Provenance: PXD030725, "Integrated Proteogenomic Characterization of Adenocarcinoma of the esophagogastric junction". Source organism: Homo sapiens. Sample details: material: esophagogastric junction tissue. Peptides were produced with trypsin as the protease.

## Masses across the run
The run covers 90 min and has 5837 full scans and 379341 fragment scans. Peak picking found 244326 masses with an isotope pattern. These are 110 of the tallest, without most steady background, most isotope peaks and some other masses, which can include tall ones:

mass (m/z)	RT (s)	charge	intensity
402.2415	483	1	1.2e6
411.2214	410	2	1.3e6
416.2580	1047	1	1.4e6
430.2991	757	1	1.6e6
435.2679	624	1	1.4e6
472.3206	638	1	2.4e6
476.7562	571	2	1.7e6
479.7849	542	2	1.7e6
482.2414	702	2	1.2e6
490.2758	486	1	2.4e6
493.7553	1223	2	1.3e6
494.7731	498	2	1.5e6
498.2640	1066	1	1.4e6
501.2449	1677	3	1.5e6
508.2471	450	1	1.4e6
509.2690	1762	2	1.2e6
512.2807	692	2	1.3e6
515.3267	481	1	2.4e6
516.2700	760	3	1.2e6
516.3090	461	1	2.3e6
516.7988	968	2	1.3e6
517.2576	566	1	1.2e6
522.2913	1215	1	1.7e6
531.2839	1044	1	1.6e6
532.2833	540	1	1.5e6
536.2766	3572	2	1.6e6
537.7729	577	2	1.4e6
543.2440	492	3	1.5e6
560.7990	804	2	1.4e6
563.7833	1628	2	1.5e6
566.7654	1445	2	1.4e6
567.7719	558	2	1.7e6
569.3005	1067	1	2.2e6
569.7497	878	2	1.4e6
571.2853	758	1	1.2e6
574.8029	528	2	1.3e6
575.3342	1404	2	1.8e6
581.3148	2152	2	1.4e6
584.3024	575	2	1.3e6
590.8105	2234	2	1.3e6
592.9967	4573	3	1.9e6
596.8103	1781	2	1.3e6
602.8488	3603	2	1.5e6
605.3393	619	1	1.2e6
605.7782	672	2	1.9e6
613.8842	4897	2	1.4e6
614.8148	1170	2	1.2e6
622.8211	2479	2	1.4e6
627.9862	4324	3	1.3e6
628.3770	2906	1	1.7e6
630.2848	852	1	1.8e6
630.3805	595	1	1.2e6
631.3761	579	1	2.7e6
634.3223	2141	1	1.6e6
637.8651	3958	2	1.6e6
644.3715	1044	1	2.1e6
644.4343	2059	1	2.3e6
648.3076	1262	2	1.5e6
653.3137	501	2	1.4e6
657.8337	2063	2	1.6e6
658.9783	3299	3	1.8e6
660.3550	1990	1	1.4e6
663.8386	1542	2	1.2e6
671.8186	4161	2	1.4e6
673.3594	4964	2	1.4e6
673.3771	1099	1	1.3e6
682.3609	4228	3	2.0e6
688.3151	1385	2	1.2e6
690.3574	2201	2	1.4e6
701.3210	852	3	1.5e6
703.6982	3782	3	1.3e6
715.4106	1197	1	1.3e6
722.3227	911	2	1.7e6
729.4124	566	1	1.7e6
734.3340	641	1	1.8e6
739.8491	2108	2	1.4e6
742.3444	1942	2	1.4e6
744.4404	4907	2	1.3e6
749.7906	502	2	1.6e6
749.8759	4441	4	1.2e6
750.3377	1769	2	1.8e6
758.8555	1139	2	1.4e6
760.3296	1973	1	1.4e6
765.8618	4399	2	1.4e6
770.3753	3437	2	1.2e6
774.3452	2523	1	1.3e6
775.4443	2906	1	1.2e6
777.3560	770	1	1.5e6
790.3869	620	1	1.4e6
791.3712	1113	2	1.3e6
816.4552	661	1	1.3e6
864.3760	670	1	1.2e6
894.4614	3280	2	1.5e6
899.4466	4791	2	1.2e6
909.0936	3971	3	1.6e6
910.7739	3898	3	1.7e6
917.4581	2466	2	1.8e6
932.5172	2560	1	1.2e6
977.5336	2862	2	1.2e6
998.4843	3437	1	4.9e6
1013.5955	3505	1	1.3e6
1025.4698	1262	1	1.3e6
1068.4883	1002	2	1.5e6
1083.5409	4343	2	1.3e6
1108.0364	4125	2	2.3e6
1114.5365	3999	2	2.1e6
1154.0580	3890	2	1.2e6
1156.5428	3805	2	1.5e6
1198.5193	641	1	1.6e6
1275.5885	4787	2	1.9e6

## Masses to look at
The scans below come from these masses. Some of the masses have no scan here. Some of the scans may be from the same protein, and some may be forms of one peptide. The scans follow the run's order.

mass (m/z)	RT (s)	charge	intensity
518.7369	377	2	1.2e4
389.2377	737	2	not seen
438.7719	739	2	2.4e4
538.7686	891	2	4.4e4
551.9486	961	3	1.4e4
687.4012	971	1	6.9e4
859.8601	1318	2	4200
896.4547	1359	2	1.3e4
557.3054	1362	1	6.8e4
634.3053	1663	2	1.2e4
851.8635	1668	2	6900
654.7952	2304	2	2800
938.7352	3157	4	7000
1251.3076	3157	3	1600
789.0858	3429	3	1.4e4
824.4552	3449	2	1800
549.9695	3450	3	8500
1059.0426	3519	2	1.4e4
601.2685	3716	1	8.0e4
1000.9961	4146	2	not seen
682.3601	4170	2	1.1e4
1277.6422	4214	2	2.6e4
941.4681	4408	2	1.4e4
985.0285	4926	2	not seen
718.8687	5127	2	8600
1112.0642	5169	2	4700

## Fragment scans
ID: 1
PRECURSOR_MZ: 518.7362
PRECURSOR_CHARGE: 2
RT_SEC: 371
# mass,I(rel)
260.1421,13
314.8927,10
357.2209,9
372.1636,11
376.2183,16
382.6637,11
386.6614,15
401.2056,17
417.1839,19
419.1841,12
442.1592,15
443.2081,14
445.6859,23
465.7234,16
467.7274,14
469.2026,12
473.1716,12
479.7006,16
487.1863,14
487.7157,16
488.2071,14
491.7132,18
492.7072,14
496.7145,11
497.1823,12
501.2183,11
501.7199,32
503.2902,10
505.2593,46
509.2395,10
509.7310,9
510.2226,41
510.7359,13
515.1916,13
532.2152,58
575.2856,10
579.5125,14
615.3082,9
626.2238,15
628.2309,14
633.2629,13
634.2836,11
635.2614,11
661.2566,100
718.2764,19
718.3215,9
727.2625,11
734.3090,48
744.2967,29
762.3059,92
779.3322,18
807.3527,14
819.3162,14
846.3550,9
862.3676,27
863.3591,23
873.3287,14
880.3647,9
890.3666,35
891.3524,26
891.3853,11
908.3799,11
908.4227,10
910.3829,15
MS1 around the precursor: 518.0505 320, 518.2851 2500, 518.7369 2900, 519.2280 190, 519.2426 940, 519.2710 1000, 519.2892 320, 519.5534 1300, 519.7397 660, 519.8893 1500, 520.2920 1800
What each peak is: 376.2183 = y3 +TQK; 505.2593 = y4 +E; 880.3647 = y7 +MED; 417.1839 = b3 +RME; 532.2152 = b4 +D; 661.2566 = b5 +E; 762.3059 = b6 +T; 890.3666 = b7 +Q; 445.6859 = b7²⁺; 862.3676 = y7-H2O; 515.1916 = b4-NH3; 744.2967 = b6-H2O; 873.3287 = b7-NH3; 633.2629 = a5; 734.3090 = a6; 509.7310 = p-H2O²⁺; 510.2226 = p-NH3²⁺
Rank 1: RMEDETQK
Match confidence: 98%
Protein: Phosphatidylinositol transfer protein beta isoform (PITPNB, P48739)

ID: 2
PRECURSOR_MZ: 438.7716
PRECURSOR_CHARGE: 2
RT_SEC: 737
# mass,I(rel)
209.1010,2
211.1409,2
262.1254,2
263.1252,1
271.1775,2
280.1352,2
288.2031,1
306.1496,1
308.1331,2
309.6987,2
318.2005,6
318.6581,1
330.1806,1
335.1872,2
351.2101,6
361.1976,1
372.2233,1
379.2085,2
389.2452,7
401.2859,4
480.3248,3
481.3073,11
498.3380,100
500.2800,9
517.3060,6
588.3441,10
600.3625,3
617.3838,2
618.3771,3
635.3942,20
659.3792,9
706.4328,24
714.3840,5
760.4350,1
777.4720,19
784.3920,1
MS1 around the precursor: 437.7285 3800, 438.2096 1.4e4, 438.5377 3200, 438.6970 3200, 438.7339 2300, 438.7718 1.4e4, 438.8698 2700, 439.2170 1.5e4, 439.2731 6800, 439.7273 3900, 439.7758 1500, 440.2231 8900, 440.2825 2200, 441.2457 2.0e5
What each peak is: 288.2031 = y2 +LR; 401.2859 = y3 +I; 498.3380 = y4 +P; 635.3942 = y5 +H; 318.2005 = y5²⁺; 706.4328 = y6 +A; 777.4720 = y7 +A; 389.2452 = y7²⁺; 379.2085 = b4; 271.1775 = y2-NH3; 480.3248 = y4-H2O; 481.3073 = y4-NH3; 618.3771 = y5-NH3; 760.4350 = y7-NH3; 361.1976 = b4-H2O; 351.2101 = a4; 209.1010 = int AH
Rank 1: VAAHPILR
Match confidence: 99%
Protein: Sorting nexin-6 (SNX6, Q9UNH7)

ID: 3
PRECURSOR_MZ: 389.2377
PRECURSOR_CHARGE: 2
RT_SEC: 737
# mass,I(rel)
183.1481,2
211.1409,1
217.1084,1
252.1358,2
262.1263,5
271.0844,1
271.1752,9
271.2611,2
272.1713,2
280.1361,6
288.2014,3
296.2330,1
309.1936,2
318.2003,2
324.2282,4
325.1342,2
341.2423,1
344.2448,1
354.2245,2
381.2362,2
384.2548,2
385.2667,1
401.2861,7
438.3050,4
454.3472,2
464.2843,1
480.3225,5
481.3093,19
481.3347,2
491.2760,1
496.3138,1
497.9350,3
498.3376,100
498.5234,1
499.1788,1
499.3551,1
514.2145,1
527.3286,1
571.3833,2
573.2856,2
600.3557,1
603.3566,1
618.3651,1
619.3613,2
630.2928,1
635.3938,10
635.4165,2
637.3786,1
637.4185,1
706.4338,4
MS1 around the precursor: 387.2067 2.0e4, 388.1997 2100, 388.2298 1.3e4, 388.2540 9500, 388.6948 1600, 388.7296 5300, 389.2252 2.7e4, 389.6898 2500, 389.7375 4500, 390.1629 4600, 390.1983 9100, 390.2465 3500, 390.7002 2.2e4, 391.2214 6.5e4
Compared with scan 2, this peptide measures about 99.07 Da lighter. The peaks in common include that scan's y2, y3, y4, y5, y5²⁺ and y6. Moved by the same mass: scan 2's b4 to 280.1361 (b3 here).
What each peak is: 288.2014 = y2 +LR; 401.2861 = y3 +I; 498.3376 = y4 +P; 635.3938 = y5 +H; 318.2003 = y5²⁺; 706.4338 = y6 +A; 280.1361 = b3 +AAH; 603.3566 = b6 +PIL; 271.1752 = y2-NH3; 384.2548 = y3-NH3; 480.3225 = y4-H2O; 481.3093 = y4-NH3; 618.3651 = y5-NH3; 262.1263 = b3-H2O; 183.1481 = int PI-CO; 211.1409 = int PI; 324.2282 = int PIL
Rank 1: AAHPILR
Match confidence: 99%
Protein: Sorting nexin-6 (SNX6, Q9UNH7)

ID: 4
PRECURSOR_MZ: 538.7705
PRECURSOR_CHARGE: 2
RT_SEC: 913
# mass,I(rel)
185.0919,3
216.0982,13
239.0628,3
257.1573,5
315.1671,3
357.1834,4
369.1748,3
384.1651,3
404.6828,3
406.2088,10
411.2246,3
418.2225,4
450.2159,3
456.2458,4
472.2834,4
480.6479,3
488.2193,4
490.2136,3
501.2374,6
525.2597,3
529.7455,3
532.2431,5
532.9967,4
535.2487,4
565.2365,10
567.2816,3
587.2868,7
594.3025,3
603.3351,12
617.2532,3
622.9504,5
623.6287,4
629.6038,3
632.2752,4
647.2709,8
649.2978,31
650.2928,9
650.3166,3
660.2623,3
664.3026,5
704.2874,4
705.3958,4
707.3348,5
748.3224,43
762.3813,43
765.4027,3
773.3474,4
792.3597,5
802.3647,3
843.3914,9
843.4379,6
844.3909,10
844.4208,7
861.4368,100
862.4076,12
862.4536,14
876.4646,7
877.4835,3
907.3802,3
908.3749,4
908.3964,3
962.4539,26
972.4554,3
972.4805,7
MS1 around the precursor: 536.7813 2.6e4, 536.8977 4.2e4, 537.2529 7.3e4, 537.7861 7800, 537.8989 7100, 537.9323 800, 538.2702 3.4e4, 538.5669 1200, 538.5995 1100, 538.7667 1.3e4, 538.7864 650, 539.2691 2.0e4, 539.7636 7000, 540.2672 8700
What each peak is: 406.2088 = y3 +MQK; 535.2487 = y4 +E; 649.2978 = y5 +N; 762.3813 = y6 +I; 861.4368 = y7 +V; 216.0982 = b2 +SQ; 315.1671 = b3 +V; 802.3647 = b7; 257.1573 = y2-H2O; 632.2752 = y5-NH3; 843.4379 = y7-H2O; 844.4208 = y7-NH3; 972.4805 = y8-NH3; 411.2246 = b4-NH3; 525.2597 = b5-NH3; 456.2458 = int VINE; 488.2193 = int INEM
Rank 1: SQVINEMQK
Match confidence: 99%
Protein: Autophagy protein 5 (ATG5, Q9H1Y0)

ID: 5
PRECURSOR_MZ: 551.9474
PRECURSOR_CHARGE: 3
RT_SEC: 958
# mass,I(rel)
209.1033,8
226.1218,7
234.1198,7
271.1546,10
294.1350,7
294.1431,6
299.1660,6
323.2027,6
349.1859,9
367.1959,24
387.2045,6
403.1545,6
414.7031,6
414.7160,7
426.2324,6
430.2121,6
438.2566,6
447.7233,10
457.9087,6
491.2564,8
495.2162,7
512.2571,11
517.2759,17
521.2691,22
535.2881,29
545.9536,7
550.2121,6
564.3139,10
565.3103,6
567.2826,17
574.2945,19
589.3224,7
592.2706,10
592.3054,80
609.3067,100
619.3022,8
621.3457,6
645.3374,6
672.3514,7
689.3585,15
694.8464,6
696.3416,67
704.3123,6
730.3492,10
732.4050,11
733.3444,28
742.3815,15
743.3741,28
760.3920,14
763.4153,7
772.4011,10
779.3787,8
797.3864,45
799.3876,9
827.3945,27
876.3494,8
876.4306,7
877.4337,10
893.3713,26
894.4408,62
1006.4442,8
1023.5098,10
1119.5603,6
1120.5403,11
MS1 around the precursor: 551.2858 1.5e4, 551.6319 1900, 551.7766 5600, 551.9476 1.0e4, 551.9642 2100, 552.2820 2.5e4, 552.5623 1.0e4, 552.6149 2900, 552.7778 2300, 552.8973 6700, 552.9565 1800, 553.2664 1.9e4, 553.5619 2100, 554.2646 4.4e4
What each peak is: 512.2571 = y4; 609.3067 = y5 +P; 696.3416 = y6 +S; 797.3864 = y7 +T; 894.4408 = y8 +P; 447.7233 = y8²⁺; 1119.5603 = y11 +PGA; 694.8464 = y14²⁺ +PAT; 743.3741 = y15²⁺ +P; 535.2881 = b6; 689.3585 = b8 +PG; 760.3920 = b9 +A; 779.3787 = y7-H2O; 876.4306 = y8-H2O; 517.2759 = b6-H2O; 742.3815 = b9-H2O; 732.4050 = a9; 367.1959 = int PPAT; 521.2691 = int PPATPG
Rank 1: PAPPATPGAPTSPAEHR
Match confidence: 99%
Protein: Distal membrane-arm assembly complex protein 1 (DMAC1, Q96GE9)

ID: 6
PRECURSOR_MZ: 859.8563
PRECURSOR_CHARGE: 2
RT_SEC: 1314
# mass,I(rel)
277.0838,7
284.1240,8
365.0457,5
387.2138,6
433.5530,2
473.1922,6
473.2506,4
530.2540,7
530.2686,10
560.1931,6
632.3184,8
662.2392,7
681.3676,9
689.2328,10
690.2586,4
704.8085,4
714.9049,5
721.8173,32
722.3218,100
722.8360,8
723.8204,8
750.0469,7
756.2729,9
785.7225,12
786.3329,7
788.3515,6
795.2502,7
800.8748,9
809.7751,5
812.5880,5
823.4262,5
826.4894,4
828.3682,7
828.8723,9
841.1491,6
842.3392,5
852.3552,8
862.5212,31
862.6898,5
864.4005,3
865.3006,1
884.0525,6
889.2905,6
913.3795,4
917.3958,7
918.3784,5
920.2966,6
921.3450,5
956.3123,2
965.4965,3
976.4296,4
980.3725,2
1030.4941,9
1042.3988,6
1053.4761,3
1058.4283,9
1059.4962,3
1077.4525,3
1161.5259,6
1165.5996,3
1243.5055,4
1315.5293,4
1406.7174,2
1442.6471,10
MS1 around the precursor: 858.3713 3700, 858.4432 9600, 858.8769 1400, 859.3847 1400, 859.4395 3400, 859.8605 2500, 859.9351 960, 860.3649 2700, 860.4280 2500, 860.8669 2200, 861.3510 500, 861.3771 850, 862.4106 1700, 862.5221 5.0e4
What each peak is: 473.2506 = y5; 530.2686 = y6 +G; 788.3515 = y8 +EE; 917.3958 = y9 +E; 1030.4941 = y10 +L; 1442.6471 = y14; 721.8173 = y14²⁺; 786.3329 = y15²⁺ +E; 277.0838 = b2 +M[Oxidation]E; 560.1931 = b5 +PGE; 689.2328 = b6 +E; 1042.3988 = b9-H2O; 284.1240 = int EPG
Rank 1: M[Oxidation]EPGEELEEEGSPGGR
Match confidence: 99%
Protein: UPF0696 protein C11orf68 (C11orf68, Q9H3H3)

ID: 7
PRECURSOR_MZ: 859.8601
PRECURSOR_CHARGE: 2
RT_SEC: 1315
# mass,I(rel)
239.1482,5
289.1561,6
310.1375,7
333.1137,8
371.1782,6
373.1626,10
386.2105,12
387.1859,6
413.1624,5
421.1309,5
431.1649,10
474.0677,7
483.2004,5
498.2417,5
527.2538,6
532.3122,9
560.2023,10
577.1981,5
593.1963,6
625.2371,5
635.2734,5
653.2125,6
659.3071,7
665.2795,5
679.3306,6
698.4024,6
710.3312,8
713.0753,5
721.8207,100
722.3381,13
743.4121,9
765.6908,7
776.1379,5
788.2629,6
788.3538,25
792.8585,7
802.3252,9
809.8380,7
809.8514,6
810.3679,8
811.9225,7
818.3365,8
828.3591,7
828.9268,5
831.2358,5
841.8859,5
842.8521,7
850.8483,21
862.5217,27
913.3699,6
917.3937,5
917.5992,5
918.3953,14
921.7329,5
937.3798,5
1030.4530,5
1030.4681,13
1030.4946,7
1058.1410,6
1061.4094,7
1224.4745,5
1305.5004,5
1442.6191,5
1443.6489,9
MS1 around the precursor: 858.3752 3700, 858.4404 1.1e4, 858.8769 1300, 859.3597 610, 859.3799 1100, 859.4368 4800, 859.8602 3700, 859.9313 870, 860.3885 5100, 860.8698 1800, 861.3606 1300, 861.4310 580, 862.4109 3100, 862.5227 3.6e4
The same precursor as scan 6 and at about the same time. Shared peaks include that scan's b5, y8, y9, y14 and y14²⁺.
What each peak is: 289.1561 = y3 +GGR; 386.2105 = y4 +P; 659.3071 = y7 +EGS; 788.3538 = y8 +E; 917.3937 = y9 +E; 1030.4681 = y10 +L; 1442.6191 = y14; 721.8207 = y14²⁺; 431.1649 = b4; 560.2023 = b5 +E; 802.3252 = b7 +EL; 310.1375 = b3-CH4SO; 913.3699 = b8-H2O; 850.8483 = p-H2O²⁺; 413.1624 = int EPGE
Rank 1: M[Oxidation]EPGEELEEEGSPGGR
Match confidence: 99%
Protein: UPF0696 protein C11orf68 (C11orf68, Q9H3H3)

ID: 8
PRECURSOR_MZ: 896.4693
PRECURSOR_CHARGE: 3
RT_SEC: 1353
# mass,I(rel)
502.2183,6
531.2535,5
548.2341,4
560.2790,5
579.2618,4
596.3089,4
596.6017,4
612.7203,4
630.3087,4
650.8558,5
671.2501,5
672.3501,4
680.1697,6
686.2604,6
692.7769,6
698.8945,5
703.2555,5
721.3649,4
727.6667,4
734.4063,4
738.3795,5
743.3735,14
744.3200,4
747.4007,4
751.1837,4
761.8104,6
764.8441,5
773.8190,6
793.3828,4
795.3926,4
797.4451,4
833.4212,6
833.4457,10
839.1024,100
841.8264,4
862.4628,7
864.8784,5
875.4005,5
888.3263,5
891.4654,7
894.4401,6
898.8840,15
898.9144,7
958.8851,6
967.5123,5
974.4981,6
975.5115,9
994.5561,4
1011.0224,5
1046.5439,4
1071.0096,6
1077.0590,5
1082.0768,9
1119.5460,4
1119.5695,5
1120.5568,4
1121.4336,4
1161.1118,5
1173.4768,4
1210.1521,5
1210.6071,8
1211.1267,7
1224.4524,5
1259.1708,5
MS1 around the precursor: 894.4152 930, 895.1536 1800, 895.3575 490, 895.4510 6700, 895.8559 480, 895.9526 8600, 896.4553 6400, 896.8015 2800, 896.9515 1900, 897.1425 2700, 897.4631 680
Relative to scan 5, the neutral mass is about 1033.57 Da heavier. Recurring here: that scan's y8, y11 and y15²⁺.
What each peak is: 894.4401 = y8; 1119.5460 = y11 +PGA; 560.2790 = y11²⁺; 743.3735 = y15²⁺; 891.4654 = y18²⁺ +KPA; 975.5115 = y20²⁺ +PA; 1011.0224 = y21²⁺ +A; 1046.5439 = y22²⁺ +A; 1082.0768 = y23²⁺ +A; 1161.1118 = y25²⁺ +GT; 839.1024 = y27³⁺ +PP; 596.3089 = b7; 738.3795 = b9 +AA; 698.8945 = b16²⁺; 734.4063 = b17²⁺ +A; 833.4457 = b19²⁺ +TP; 1120.5568 = y11 M+1
Rank 1: TAPPGTAAAPAKPAPPATPGAPTSPAEHR
Match confidence: 90%
Protein: Distal membrane-arm assembly complex protein 1 (DMAC1, Q96GE9)

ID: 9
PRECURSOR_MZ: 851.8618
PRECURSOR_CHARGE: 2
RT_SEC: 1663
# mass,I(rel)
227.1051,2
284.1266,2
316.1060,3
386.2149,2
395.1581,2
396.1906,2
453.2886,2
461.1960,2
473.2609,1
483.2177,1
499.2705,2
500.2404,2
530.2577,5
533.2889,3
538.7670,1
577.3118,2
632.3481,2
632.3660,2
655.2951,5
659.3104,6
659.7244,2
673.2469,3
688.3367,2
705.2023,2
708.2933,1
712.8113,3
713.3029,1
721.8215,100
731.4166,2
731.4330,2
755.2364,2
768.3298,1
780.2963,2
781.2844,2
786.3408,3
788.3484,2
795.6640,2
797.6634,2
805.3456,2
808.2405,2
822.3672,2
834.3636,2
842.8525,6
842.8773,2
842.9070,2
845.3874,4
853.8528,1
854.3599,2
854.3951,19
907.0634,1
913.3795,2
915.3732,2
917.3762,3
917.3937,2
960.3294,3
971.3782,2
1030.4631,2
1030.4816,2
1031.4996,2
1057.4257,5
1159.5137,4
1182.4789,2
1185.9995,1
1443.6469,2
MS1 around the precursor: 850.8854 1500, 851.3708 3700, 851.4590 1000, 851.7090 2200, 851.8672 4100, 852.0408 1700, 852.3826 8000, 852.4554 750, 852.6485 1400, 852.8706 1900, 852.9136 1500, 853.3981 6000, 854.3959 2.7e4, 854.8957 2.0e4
Relative to scan 6, this peptide measures about 15.99 Da lighter. Recurring here: scan 6's y6, y8, y9, y10 and y14²⁺. Shifted by that mass: scan 6's b6 to 673.2469.
What each peak is: 386.2149 = y4; 530.2577 = y6 +GS; 659.3104 = y7 +E; 788.3484 = y8 +E; 917.3937 = y9 +E; 1030.4816 = y10 +L; 1159.5137 = y11 +E; 721.8215 = y14²⁺ +PGE; 673.2469 = b6; 786.3408 = b7 +L; 915.3732 = b8 +E; 712.8113 = y14-H2O²⁺; 713.3029 = y14-NH3²⁺; 768.3298 = b7-H2O; 842.8525 = p-H2O²⁺; 655.2951 = int PGEELE
Rank 1: MEPGEELEEEGSPGGR
Match confidence: 99%
Protein: UPF0696 protein C11orf68 (C11orf68, Q9H3H3)

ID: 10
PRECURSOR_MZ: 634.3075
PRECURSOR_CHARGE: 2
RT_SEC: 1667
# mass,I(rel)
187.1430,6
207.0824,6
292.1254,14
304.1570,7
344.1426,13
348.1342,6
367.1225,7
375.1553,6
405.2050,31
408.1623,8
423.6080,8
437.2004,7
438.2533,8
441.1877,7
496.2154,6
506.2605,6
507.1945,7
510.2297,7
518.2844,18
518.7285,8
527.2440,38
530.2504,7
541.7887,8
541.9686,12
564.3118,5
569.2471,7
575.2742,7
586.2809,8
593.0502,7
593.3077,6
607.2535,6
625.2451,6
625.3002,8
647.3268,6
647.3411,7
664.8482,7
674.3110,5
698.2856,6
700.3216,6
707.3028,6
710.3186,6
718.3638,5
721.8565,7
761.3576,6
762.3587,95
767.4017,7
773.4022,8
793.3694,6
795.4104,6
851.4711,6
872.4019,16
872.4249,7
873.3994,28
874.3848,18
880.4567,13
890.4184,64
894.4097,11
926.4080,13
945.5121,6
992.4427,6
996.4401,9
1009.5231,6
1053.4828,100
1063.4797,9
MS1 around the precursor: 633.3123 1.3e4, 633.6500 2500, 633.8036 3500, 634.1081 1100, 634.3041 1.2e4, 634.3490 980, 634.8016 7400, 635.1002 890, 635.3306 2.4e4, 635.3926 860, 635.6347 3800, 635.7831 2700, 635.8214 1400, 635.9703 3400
What each peak is: 304.1570 = y2 +ER; 405.2050 = y3 +T; 518.2844 = y4 +I; 647.3411 = y5 +E; 762.3587 = y6 +D; 890.4184 = y7 +Q; 1053.4828 = y8 +Y; 527.2440 = y8²⁺; 506.2605 = b4; 872.4019 = y7-H2O; 873.3994 = y7-NH3; 437.2004 = y7-NH3²⁺; 518.7285 = y8-NH3²⁺; 575.2742 = y9-NH3²⁺; 187.1430 = a2; 625.3002 = p-H2O²⁺; 292.1254 = int YQ
Rank 1: TLYQDEITER
Match confidence: 99%
Protein: Autophagy protein 5 (ATG5, Q9H1Y0)

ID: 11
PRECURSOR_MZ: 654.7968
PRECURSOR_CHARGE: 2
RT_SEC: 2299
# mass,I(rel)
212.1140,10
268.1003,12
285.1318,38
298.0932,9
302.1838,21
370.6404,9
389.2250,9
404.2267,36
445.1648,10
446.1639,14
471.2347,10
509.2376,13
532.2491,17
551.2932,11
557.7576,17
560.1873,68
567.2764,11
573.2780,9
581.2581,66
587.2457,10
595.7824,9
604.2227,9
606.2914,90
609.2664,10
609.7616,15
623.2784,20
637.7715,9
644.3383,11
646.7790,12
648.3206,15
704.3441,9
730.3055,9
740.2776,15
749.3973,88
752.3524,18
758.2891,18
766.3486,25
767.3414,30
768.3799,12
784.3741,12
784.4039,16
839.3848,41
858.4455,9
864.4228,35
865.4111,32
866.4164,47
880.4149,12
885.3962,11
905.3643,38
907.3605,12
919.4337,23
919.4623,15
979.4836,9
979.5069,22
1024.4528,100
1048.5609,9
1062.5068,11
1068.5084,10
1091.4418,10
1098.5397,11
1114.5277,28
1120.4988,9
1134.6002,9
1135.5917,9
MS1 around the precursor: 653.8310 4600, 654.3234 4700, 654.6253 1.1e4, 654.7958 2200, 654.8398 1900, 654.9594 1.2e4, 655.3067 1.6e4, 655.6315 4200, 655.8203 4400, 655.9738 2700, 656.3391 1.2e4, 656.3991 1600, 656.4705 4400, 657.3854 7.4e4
What each peak is: 404.2267 = y3 +WAK; 551.2932 = y4 +F; 749.3973 = y6 +PT; 864.4228 = y7 +D; 1024.4528 = y8 +C[Carbamidomethyl]; 581.2581 = y9²⁺ +H; 285.1318 = b2 +FH; 445.1648 = b3 +C[Carbamidomethyl]; 560.1873 = b4 +D; 758.2891 = b6 +PT; 905.3643 = b7 +F; 1091.4418 = b8 +W; 740.2776 = b6-H2O; 370.6404 = b6-H2O²⁺
Rank 1: FHC[Carbamidomethyl]DPTFWAK
Match confidence: 99%
Protein: E3 ubiquitin-protein ligase TRIM33 (TRIM33, Q9UPN9)

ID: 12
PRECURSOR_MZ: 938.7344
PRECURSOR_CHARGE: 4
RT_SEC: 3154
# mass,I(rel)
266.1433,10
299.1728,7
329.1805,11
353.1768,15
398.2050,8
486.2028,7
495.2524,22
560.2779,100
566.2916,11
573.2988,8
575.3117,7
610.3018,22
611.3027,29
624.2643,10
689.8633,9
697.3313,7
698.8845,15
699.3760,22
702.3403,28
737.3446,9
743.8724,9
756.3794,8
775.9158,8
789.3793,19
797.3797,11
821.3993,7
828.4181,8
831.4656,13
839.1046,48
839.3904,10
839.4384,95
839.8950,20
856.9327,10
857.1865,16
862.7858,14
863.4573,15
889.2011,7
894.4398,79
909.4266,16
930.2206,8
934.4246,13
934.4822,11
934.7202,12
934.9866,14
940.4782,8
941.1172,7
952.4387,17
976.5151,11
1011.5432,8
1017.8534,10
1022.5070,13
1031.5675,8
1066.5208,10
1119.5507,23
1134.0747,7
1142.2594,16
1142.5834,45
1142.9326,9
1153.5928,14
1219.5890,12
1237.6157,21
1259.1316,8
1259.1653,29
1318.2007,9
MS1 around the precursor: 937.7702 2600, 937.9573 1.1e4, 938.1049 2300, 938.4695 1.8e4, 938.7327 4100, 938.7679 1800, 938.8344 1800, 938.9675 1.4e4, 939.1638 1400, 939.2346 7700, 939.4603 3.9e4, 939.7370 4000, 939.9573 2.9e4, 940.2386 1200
Against scan 8, this peptide measures about 1064.52 Da heavier. Recurring here: scan 8's y8, y11, y11²⁺ and y27³⁺.
What each peak is: 797.3797 = y7; 894.4398 = y8 +P; 1022.5070 = y10 +GA; 1119.5507 = y11 +P; 560.2779 = y11²⁺; 839.1046 = y27³⁺; 862.7858 = y28³⁺ +A; 329.1805 = b3 +LSQ; 573.2988 = b5 +PF; 702.3403 = b6 +E; 789.3793 = b7 +S; 952.4387 = b8 +Y; 1237.6157 = b11 +ITA; 1134.0747 = b23²⁺; 934.4246 = b8-H2O; 1219.5890 = b11-H2O; 934.4822 = p-NH3⁴⁺; 398.2050 = int PGTAA; 495.2524 = int PPGTAA; 624.2643 = int PFESY; 737.3446 = int PFESYI; 839.4384 = y27³⁺ M+1
Rank 1: LSQPFESYITAPPGTAAAPAKPAPPATPGAPTSPAEHR
Match confidence: 90%
Protein: Distal membrane-arm assembly complex protein 1 (DMAC1, Q96GE9)

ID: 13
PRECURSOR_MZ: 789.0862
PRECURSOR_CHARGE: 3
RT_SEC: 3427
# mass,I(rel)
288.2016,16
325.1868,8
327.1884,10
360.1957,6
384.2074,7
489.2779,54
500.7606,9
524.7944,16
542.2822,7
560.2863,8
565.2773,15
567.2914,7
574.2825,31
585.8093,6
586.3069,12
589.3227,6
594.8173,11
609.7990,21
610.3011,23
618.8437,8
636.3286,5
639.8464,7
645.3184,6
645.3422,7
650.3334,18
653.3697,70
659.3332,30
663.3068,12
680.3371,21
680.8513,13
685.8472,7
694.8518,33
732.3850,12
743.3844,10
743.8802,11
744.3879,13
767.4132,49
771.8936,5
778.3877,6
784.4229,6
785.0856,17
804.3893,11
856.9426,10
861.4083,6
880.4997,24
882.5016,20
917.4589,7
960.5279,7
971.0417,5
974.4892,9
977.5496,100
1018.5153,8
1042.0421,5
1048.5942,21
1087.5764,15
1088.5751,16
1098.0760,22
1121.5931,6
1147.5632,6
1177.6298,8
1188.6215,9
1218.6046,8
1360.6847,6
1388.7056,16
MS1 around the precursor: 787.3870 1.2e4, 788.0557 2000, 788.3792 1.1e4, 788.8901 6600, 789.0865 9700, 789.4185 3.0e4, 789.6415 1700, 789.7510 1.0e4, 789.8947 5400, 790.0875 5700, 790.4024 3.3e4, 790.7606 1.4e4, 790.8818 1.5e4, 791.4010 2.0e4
What each peak is: 977.5496 = y8; 489.2779 = y8²⁺; 1048.5942 = y9 +A; 524.7944 = y9²⁺; 1177.6298 = y10 +E; 589.3227 = y10²⁺; 1188.6215 = b10; 594.8173 = b10²⁺; 659.3332 = b11²⁺ +E; 1388.7056 = b12 +A; 694.8518 = b12²⁺; 960.5279 = y8-NH3; 585.8093 = b10-H2O²⁺; 586.3069 = b10-NH3²⁺; 650.3334 = b11-H2O²⁺; 685.8472 = b12-H2O²⁺
Rank 1: KEM[Oxidation]ELVLSELEAAQRYLAQK
Match confidence: 60%
Runners-up: other 40%
Protein: Protein phosphatase 1 regulatory subunit 36 (PPP1R36, Q96LQ0), if the peptide is right

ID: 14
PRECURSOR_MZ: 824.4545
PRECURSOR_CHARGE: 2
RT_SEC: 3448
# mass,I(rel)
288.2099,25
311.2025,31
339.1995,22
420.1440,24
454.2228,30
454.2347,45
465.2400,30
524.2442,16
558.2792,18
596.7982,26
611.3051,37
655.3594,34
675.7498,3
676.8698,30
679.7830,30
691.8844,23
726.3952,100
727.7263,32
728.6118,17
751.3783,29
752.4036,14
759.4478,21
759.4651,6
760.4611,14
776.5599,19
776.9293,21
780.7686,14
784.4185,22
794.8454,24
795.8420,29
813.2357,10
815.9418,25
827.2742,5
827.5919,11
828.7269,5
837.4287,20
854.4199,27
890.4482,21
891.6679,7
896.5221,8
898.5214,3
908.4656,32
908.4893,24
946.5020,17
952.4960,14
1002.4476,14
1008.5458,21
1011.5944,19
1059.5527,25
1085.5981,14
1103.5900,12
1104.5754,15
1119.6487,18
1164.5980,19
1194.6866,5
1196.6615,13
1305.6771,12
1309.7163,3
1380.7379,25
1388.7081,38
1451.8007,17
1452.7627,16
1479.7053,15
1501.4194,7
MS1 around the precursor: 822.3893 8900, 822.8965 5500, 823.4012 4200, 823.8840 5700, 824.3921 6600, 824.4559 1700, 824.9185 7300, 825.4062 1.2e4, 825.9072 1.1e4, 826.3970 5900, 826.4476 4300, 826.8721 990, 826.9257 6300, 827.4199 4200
What each peak is: 759.4651 = y7; 896.5221 = y8 +H; 1194.6866 = y11 +GQL; 1309.7163 = y12 +D; 655.3594 = y12²⁺; 1380.7379 = y13 +A; 1451.8007 = y14 +A; 726.3952 = y14²⁺; 339.1995 = b4; 454.2347 = b5 +D; 752.4036 = b8 +GQL; 1103.5900 = b11 +HTL; 1388.7081 = b14 +GDL; 1119.6487 = y10-H2O; 815.9418 = p-NH3²⁺
Rank 1: PVAADGQLHTLGDLLK
Match confidence: 99%
Protein: Autophagy protein 5 (ATG5, Q9H1Y0)

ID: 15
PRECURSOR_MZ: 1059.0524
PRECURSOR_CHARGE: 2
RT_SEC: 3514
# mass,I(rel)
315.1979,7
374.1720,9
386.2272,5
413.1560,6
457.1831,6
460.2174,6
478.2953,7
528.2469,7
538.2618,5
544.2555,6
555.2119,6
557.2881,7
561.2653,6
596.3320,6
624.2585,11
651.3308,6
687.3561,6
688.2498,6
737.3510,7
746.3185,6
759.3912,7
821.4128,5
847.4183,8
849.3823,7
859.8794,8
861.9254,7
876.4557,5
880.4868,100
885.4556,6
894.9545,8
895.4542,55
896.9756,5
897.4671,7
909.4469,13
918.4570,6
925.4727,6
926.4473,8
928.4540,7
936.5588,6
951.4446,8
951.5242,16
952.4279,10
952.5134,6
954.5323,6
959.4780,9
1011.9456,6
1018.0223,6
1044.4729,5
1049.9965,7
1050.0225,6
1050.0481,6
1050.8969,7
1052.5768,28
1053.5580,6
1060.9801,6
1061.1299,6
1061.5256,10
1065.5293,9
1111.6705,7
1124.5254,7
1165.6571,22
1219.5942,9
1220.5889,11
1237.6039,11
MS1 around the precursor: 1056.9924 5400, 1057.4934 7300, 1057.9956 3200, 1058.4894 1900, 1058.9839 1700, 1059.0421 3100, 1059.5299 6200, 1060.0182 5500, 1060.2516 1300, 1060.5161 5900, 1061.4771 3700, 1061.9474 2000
What each peak is: 315.1979 = y3 +PAK; 880.4868 = y10; 951.5242 = y11 +A; 1052.5768 = y12 +T; 1165.6571 = y13 +I; 894.9545 = y18²⁺; 952.4279 = b8; 1065.5293 = b9 +I; 1237.6039 = b11 +TA; 1219.5942 = b11-H2O; 1220.5889 = b11-NH3; 1050.0481 = p-H2O²⁺; 374.1720 = int PFE; 460.2174 = int SQPF; 737.3510 = int PFESYI
Rank 1: LSQPFESYITAPPGTAAAPAK
Match confidence: 90%
Protein: Distal membrane-arm assembly complex protein 1 (DMAC1, Q96GE9)

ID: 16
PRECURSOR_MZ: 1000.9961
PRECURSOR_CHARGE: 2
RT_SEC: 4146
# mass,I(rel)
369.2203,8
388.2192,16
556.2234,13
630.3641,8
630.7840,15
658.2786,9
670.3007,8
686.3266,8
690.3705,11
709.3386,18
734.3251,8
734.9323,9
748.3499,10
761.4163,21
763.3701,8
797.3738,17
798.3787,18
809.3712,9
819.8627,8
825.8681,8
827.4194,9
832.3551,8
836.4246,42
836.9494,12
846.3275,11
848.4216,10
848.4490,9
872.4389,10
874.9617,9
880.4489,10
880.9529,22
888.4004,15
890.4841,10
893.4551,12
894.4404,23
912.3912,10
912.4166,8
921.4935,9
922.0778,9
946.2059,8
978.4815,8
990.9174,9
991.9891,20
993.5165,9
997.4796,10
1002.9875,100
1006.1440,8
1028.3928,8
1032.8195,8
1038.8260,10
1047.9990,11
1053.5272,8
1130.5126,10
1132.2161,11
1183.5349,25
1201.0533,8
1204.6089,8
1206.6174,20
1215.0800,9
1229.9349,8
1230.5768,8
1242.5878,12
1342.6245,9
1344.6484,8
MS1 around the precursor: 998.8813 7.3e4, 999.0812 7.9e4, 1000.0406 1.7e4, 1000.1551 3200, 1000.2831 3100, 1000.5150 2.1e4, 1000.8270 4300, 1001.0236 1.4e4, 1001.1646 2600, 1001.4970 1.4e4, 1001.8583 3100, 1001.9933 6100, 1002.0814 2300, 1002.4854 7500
What each peak is: 690.3705 = y6; 761.4163 = y7 +A; 1204.6089 = y11; 836.4246 = y15²⁺; 556.2234 = b5; 797.3738 = b7 +LQ; 912.3912 = b8 +D; 872.4389 = y8-NH3; 827.4194 = y15-H2O²⁺; 991.9891 = p-H2O²⁺; 798.3787 = b7 M+1
Rank 1: VDDPELQDSIQASLDSIR
Match confidence: 90%
Protein: Isoform 2 of Arf-GAP with GTPase, ANK repeat and PH domain-containing protein 2 (AGAP2, Q99490-2)

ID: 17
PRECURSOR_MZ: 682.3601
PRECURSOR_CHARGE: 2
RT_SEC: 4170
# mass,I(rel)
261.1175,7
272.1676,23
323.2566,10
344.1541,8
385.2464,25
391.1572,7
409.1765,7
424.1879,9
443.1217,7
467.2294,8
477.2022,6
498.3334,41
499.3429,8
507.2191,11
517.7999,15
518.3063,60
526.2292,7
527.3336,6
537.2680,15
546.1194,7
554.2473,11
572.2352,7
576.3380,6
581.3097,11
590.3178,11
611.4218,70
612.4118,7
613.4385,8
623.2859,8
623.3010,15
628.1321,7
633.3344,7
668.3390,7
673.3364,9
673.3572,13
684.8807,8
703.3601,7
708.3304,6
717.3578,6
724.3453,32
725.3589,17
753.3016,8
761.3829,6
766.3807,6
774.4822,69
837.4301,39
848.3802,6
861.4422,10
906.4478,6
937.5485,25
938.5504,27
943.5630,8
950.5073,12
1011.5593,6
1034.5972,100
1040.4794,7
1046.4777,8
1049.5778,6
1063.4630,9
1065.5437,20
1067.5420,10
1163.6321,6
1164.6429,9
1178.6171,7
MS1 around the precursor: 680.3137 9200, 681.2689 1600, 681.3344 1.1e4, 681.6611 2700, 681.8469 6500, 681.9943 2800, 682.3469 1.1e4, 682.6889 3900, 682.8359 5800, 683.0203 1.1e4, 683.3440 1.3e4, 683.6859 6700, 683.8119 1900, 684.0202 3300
What each peak is: 272.1676 = y2 +PR; 385.2464 = y3 +L; 498.3334 = y4 +L; 611.4218 = y5 +L; 774.4822 = y6 +Y; 937.5485 = y7 +Y; 1034.5972 = y8 +P; 517.7999 = y8²⁺; 1163.6321 = y9 +E; 753.3016 = b6; 409.1765 = b4-H2O; 572.2352 = b5-H2O; 848.3802 = b7-H2O; 673.3572 = p-H2O²⁺; 537.2680 = int PYYL; 938.5504 = y7 M+1
Rank 1: EAEPYYLLLPR
Match confidence: 99%
Protein: Autophagy protein 5 (ATG5, Q9H1Y0)

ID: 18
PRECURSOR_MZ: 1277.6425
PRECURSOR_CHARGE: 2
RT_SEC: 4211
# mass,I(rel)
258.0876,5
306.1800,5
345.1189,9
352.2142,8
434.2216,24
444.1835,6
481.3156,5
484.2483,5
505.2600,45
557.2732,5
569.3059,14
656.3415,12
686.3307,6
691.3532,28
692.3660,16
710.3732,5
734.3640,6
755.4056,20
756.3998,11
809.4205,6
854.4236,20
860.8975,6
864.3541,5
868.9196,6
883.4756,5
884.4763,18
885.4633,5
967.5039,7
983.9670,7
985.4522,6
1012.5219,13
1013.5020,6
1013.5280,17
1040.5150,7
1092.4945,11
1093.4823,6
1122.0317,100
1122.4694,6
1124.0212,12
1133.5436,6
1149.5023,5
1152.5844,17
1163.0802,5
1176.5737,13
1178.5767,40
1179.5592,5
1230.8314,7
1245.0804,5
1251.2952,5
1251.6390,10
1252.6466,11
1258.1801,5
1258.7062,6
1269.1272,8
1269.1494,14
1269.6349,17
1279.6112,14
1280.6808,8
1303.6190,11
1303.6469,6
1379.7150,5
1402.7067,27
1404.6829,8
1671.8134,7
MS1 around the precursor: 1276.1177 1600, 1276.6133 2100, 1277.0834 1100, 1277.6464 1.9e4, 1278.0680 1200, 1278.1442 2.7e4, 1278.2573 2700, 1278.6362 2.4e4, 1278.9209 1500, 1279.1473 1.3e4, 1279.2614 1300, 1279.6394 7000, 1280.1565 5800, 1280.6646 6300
What each peak is: 434.2216 = y4; 505.2600 = y5 +A; 691.3532 = y7 +SV; 854.4236 = y8 +Y; 967.5039 = y9 +L; 1152.5844 = y11 +GQ; 1251.6390 = y12 +V; 1379.7150 = y13 +Q; 1671.8134 = y15 +EY; 1122.0317 = y20²⁺; 1178.5767 = y21²⁺ +L; 569.3059 = b5; 656.3415 = b6 +S; 755.4056 = b7 +V; 883.4756 = b8 +Q; 1012.5219 = b9 +E; 1303.6469 = b11 +YQ; 1402.7067 = b12 +V; 1269.1272 = p-NH3²⁺; 258.0876 = int PC[Carbamidomethyl]; 345.1189 = int PC[Carbamidomethyl]S; 1252.6466 = y12 M+1; 1269.6349 = p-NH3²⁺ M+1
Rank 1: VVLPC[Carbamidomethyl]SVQEYQVGQLYSVAEASK
Match confidence: 99%
Protein: Phosphatidylinositol transfer protein beta isoform (PITPNB, P48739)

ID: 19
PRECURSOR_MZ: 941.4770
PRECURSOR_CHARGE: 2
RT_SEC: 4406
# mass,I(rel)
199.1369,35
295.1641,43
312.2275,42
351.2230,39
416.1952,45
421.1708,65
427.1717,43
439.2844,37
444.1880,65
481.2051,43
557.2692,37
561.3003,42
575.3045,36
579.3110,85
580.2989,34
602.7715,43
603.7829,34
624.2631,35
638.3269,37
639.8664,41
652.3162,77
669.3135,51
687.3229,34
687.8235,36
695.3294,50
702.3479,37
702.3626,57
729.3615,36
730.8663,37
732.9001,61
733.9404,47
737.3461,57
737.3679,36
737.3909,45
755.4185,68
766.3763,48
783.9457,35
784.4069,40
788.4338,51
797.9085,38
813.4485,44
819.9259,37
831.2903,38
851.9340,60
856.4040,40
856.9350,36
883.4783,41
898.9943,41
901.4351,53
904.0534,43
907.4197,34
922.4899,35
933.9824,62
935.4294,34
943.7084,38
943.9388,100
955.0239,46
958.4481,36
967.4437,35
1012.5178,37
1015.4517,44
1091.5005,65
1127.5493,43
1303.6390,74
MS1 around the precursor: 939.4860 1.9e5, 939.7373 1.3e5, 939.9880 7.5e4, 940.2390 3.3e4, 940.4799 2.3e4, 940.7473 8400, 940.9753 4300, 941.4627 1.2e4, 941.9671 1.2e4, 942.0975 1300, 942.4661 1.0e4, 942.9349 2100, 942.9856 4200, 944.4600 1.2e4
Relative to scan 18, this peptide measures about 672.33 Da lighter. Shared peaks include that scan's b7, b8, b9 and b11. Moved by the same mass: scan 18's y9 to 295.1641 (y2 here), y12 to 579.3110 (y5 here).
What each peak is: 295.1641 = y2 +LY; 579.3110 = y5 +VGQ; 1127.5493 = y9; 312.2275 = b3 +VVL; 755.4185 = b7; 883.4783 = b8 +Q; 1012.5178 = b9 +E; 1303.6390 = b11 +YQ; 638.3269 = b6-H2O; 737.3909 = b7-H2O
Rank 1: VVLPC[Carbamidomethyl]SVQEYQVGQLY
Match confidence: 65%
Runners-up: other 35%
Protein: Phosphatidylinositol transfer protein beta isoform (PITPNB, P48739), if the peptide is right

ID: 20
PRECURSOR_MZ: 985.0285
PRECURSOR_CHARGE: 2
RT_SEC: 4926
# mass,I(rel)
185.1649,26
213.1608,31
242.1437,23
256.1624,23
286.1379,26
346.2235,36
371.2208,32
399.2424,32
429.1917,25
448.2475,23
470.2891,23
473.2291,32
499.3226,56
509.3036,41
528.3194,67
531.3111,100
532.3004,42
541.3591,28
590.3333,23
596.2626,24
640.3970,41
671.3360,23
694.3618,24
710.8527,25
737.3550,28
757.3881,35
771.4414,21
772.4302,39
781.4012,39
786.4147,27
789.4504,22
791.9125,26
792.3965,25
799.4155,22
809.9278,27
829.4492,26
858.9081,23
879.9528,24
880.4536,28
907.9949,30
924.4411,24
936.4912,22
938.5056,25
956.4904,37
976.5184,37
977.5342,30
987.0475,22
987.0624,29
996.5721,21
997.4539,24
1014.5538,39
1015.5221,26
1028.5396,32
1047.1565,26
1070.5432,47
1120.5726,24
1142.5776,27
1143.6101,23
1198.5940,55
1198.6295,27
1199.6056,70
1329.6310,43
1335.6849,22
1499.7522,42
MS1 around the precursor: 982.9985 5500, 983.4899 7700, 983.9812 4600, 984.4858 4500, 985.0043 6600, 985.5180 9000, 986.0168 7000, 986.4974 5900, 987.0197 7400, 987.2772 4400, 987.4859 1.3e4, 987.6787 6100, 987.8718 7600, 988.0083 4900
What each peak is: 531.3111 = y4; 694.3618 = y5 +Y; 956.4904 = y7 +YV; 1070.5432 = y9 +GG; 1198.5940 = y11 +GA; 1329.6310 = y12 +M; 1499.7522 = y14 +GL; 213.1608 = b2 +VL; 470.2891 = b5 +SGL; 640.3970 = b7 +GL; 771.4414 = b8 +M; 509.3036 = b6-H2O; 938.5056 = b11-H2O; 185.1649 = a2; 976.5184 = p-NH3²⁺; 1199.6056 = y11 M+1
Rank 1: VLSGLGLMGAGGYVYWVAR
Match confidence: 90%
Protein: Distal membrane-arm assembly complex protein 1 (DMAC1, Q96GE9)

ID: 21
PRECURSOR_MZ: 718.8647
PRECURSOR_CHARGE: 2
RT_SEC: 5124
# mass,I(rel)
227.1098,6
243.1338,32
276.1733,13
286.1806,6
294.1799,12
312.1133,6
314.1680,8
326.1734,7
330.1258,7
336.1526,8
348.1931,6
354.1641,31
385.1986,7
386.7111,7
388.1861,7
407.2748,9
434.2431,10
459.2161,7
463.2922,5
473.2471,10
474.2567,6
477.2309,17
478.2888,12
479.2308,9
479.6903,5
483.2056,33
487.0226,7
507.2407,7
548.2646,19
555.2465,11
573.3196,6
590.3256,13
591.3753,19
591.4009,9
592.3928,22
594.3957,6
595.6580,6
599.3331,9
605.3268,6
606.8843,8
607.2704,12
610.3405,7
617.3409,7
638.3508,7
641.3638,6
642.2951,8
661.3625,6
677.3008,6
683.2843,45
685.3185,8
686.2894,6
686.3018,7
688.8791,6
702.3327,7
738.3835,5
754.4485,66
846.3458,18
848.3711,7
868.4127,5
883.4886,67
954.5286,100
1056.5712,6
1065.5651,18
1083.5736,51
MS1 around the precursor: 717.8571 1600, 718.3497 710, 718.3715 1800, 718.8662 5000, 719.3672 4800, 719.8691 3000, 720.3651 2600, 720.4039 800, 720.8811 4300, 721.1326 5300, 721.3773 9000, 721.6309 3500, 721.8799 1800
What each peak is: 294.1799 = y2 +FK; 754.4485 = y6; 883.4886 = y7 +E; 954.5286 = y8 +A; 1083.5736 = y9 +E; 354.1641 = b3 +[Gln->pyro-Glu]-QEL; 483.2056 = b4 +E; 683.2843 = b6 +AE; 846.3458 = b7 +Y; 1065.5651 = y9-H2O; 336.1526 = b3-H2O; 326.1734 = a3; 243.1338 = int EL; 314.1680 = int LEA; 330.1258 = int EAE; 348.1931 = int YLA; 477.2309 = int AEYL
Rank 1: [Gln->pyro-Glu]-QELEAEYLAIFK
Match confidence: 99%
Protein: Sorting nexin-6 (SNX6, Q9UNH7) (or a close relative)

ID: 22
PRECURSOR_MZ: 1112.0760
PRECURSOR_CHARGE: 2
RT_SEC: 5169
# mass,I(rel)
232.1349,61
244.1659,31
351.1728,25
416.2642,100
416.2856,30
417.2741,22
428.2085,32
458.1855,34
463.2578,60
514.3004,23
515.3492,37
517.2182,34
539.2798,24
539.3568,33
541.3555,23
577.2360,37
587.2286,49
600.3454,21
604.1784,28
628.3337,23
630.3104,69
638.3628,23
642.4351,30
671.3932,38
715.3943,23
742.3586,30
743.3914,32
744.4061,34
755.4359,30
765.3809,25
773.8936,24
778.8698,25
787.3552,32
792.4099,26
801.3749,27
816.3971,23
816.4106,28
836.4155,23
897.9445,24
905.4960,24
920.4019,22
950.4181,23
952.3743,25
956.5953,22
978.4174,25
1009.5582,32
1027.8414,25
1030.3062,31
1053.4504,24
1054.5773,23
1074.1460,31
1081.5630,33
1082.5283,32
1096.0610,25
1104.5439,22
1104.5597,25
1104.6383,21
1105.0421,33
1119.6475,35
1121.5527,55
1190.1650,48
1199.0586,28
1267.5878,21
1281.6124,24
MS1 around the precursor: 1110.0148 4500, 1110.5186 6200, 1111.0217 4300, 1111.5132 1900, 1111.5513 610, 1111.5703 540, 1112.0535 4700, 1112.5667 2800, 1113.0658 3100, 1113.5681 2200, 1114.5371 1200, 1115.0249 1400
What each peak is: 416.2642 = y4; 642.4351 = y6 +LL; 956.5953 = y9 +NTV; 1119.6475 = y10 +Y; 638.3628 = y12²⁺ +GV; 1267.5878 = b12; 458.1855 = b5-H2O; 587.2286 = b6-H2O; 801.3749 = b8-H2O
Rank 1: STEGTETIEGVYNTVLLAIGR
Match confidence: 90%
Protein: Thioredoxin reductase 3 (TXNRD3, Q86VQ6)

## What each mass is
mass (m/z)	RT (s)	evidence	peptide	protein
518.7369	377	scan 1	RMEDETQK	PITPNB
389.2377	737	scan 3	AAHPILR	SNX6
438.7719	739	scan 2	VAAHPILR	SNX6
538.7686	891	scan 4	SQVINEMQK	ATG5
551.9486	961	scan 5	PAPPATPGAPTSPAEHR	DMAC1
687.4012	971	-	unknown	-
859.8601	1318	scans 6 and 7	M[Oxidation]EPGEELEEEGSPGGR	C11orf68
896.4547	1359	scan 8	TAPPGTAAAPAKPAPPATPGAPTSPAEHR	DMAC1
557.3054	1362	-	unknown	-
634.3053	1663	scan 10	TLYQDEITER	ATG5
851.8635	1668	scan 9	MEPGEELEEEGSPGGR	C11orf68
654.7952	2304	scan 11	FHC[Carbamidomethyl]DPTFWAK	TRIM33
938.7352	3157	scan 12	LSQPFESYITAPPGTAAAPAKPAPPATPGAPTSPAEHR	DMAC1
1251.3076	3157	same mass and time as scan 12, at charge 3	LSQPFESYITAPPGTAAAPAKPAPPATPGAPTSPAEHR	DMAC1
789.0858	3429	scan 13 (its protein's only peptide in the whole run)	KEM[Oxidation]ELVLSELEAAQRYLAQK (uncertain)	PPP1R36, if the peptide is right (rests on one peptide)
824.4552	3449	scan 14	PVAADGQLHTLGDLLK	ATG5
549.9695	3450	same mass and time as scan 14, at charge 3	PVAADGQLHTLGDLLK	ATG5
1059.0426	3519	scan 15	LSQPFESYITAPPGTAAAPAK	DMAC1
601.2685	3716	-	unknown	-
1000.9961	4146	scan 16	VDDPELQDSIQASLDSIR	AGAP2
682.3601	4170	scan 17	EAEPYYLLLPR	ATG5
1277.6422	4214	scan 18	VVLPC[Carbamidomethyl]SVQEYQVGQLYSVAEASK	PITPNB
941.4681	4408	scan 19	VVLPC[Carbamidomethyl]SVQEYQVGQLY (uncertain)	PITPNB, if the peptide is right
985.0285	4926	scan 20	VLSGLGLMGAGGYVYWVAR	DMAC1
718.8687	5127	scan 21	[Gln->pyro-Glu]-QELEAEYLAIFK	SNX6 (or a close relative)
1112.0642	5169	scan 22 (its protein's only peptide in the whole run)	STEGTETIEGVYNTVLLAIGR	TXNRD3 (rests on one peptide)

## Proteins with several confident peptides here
- Scans 1 and 18: 2 peptides of Phosphatidylinositol transfer protein beta isoform (PITPNB, P48739). These scans cover residues 9-31 and 245-252 of its 271 residues. Scan 19 may belong here too.
- Scans 2, 3 and 21: 3 peptides of Sorting nexin-6 (SNX6, Q9UNH7). These scans cover residues 127-138 and 151-158 of its 406 residues. 1 of the peptides could also come from a close relative.
- Scans 4, 10, 14 and 17: 4 peptides of Autophagy protein 5 (ATG5, Q9H1Y0). These scans cover residues 21-41, 139-147 and 205-220 of its 275 residues.
- Scans 5, 8, 12, 15 and 20: 5 peptides of Distal membrane-arm assembly complex protein 1 (DMAC1, Q96GE9). These scans cover residues 5-42 and 52-70 of its 116 residues.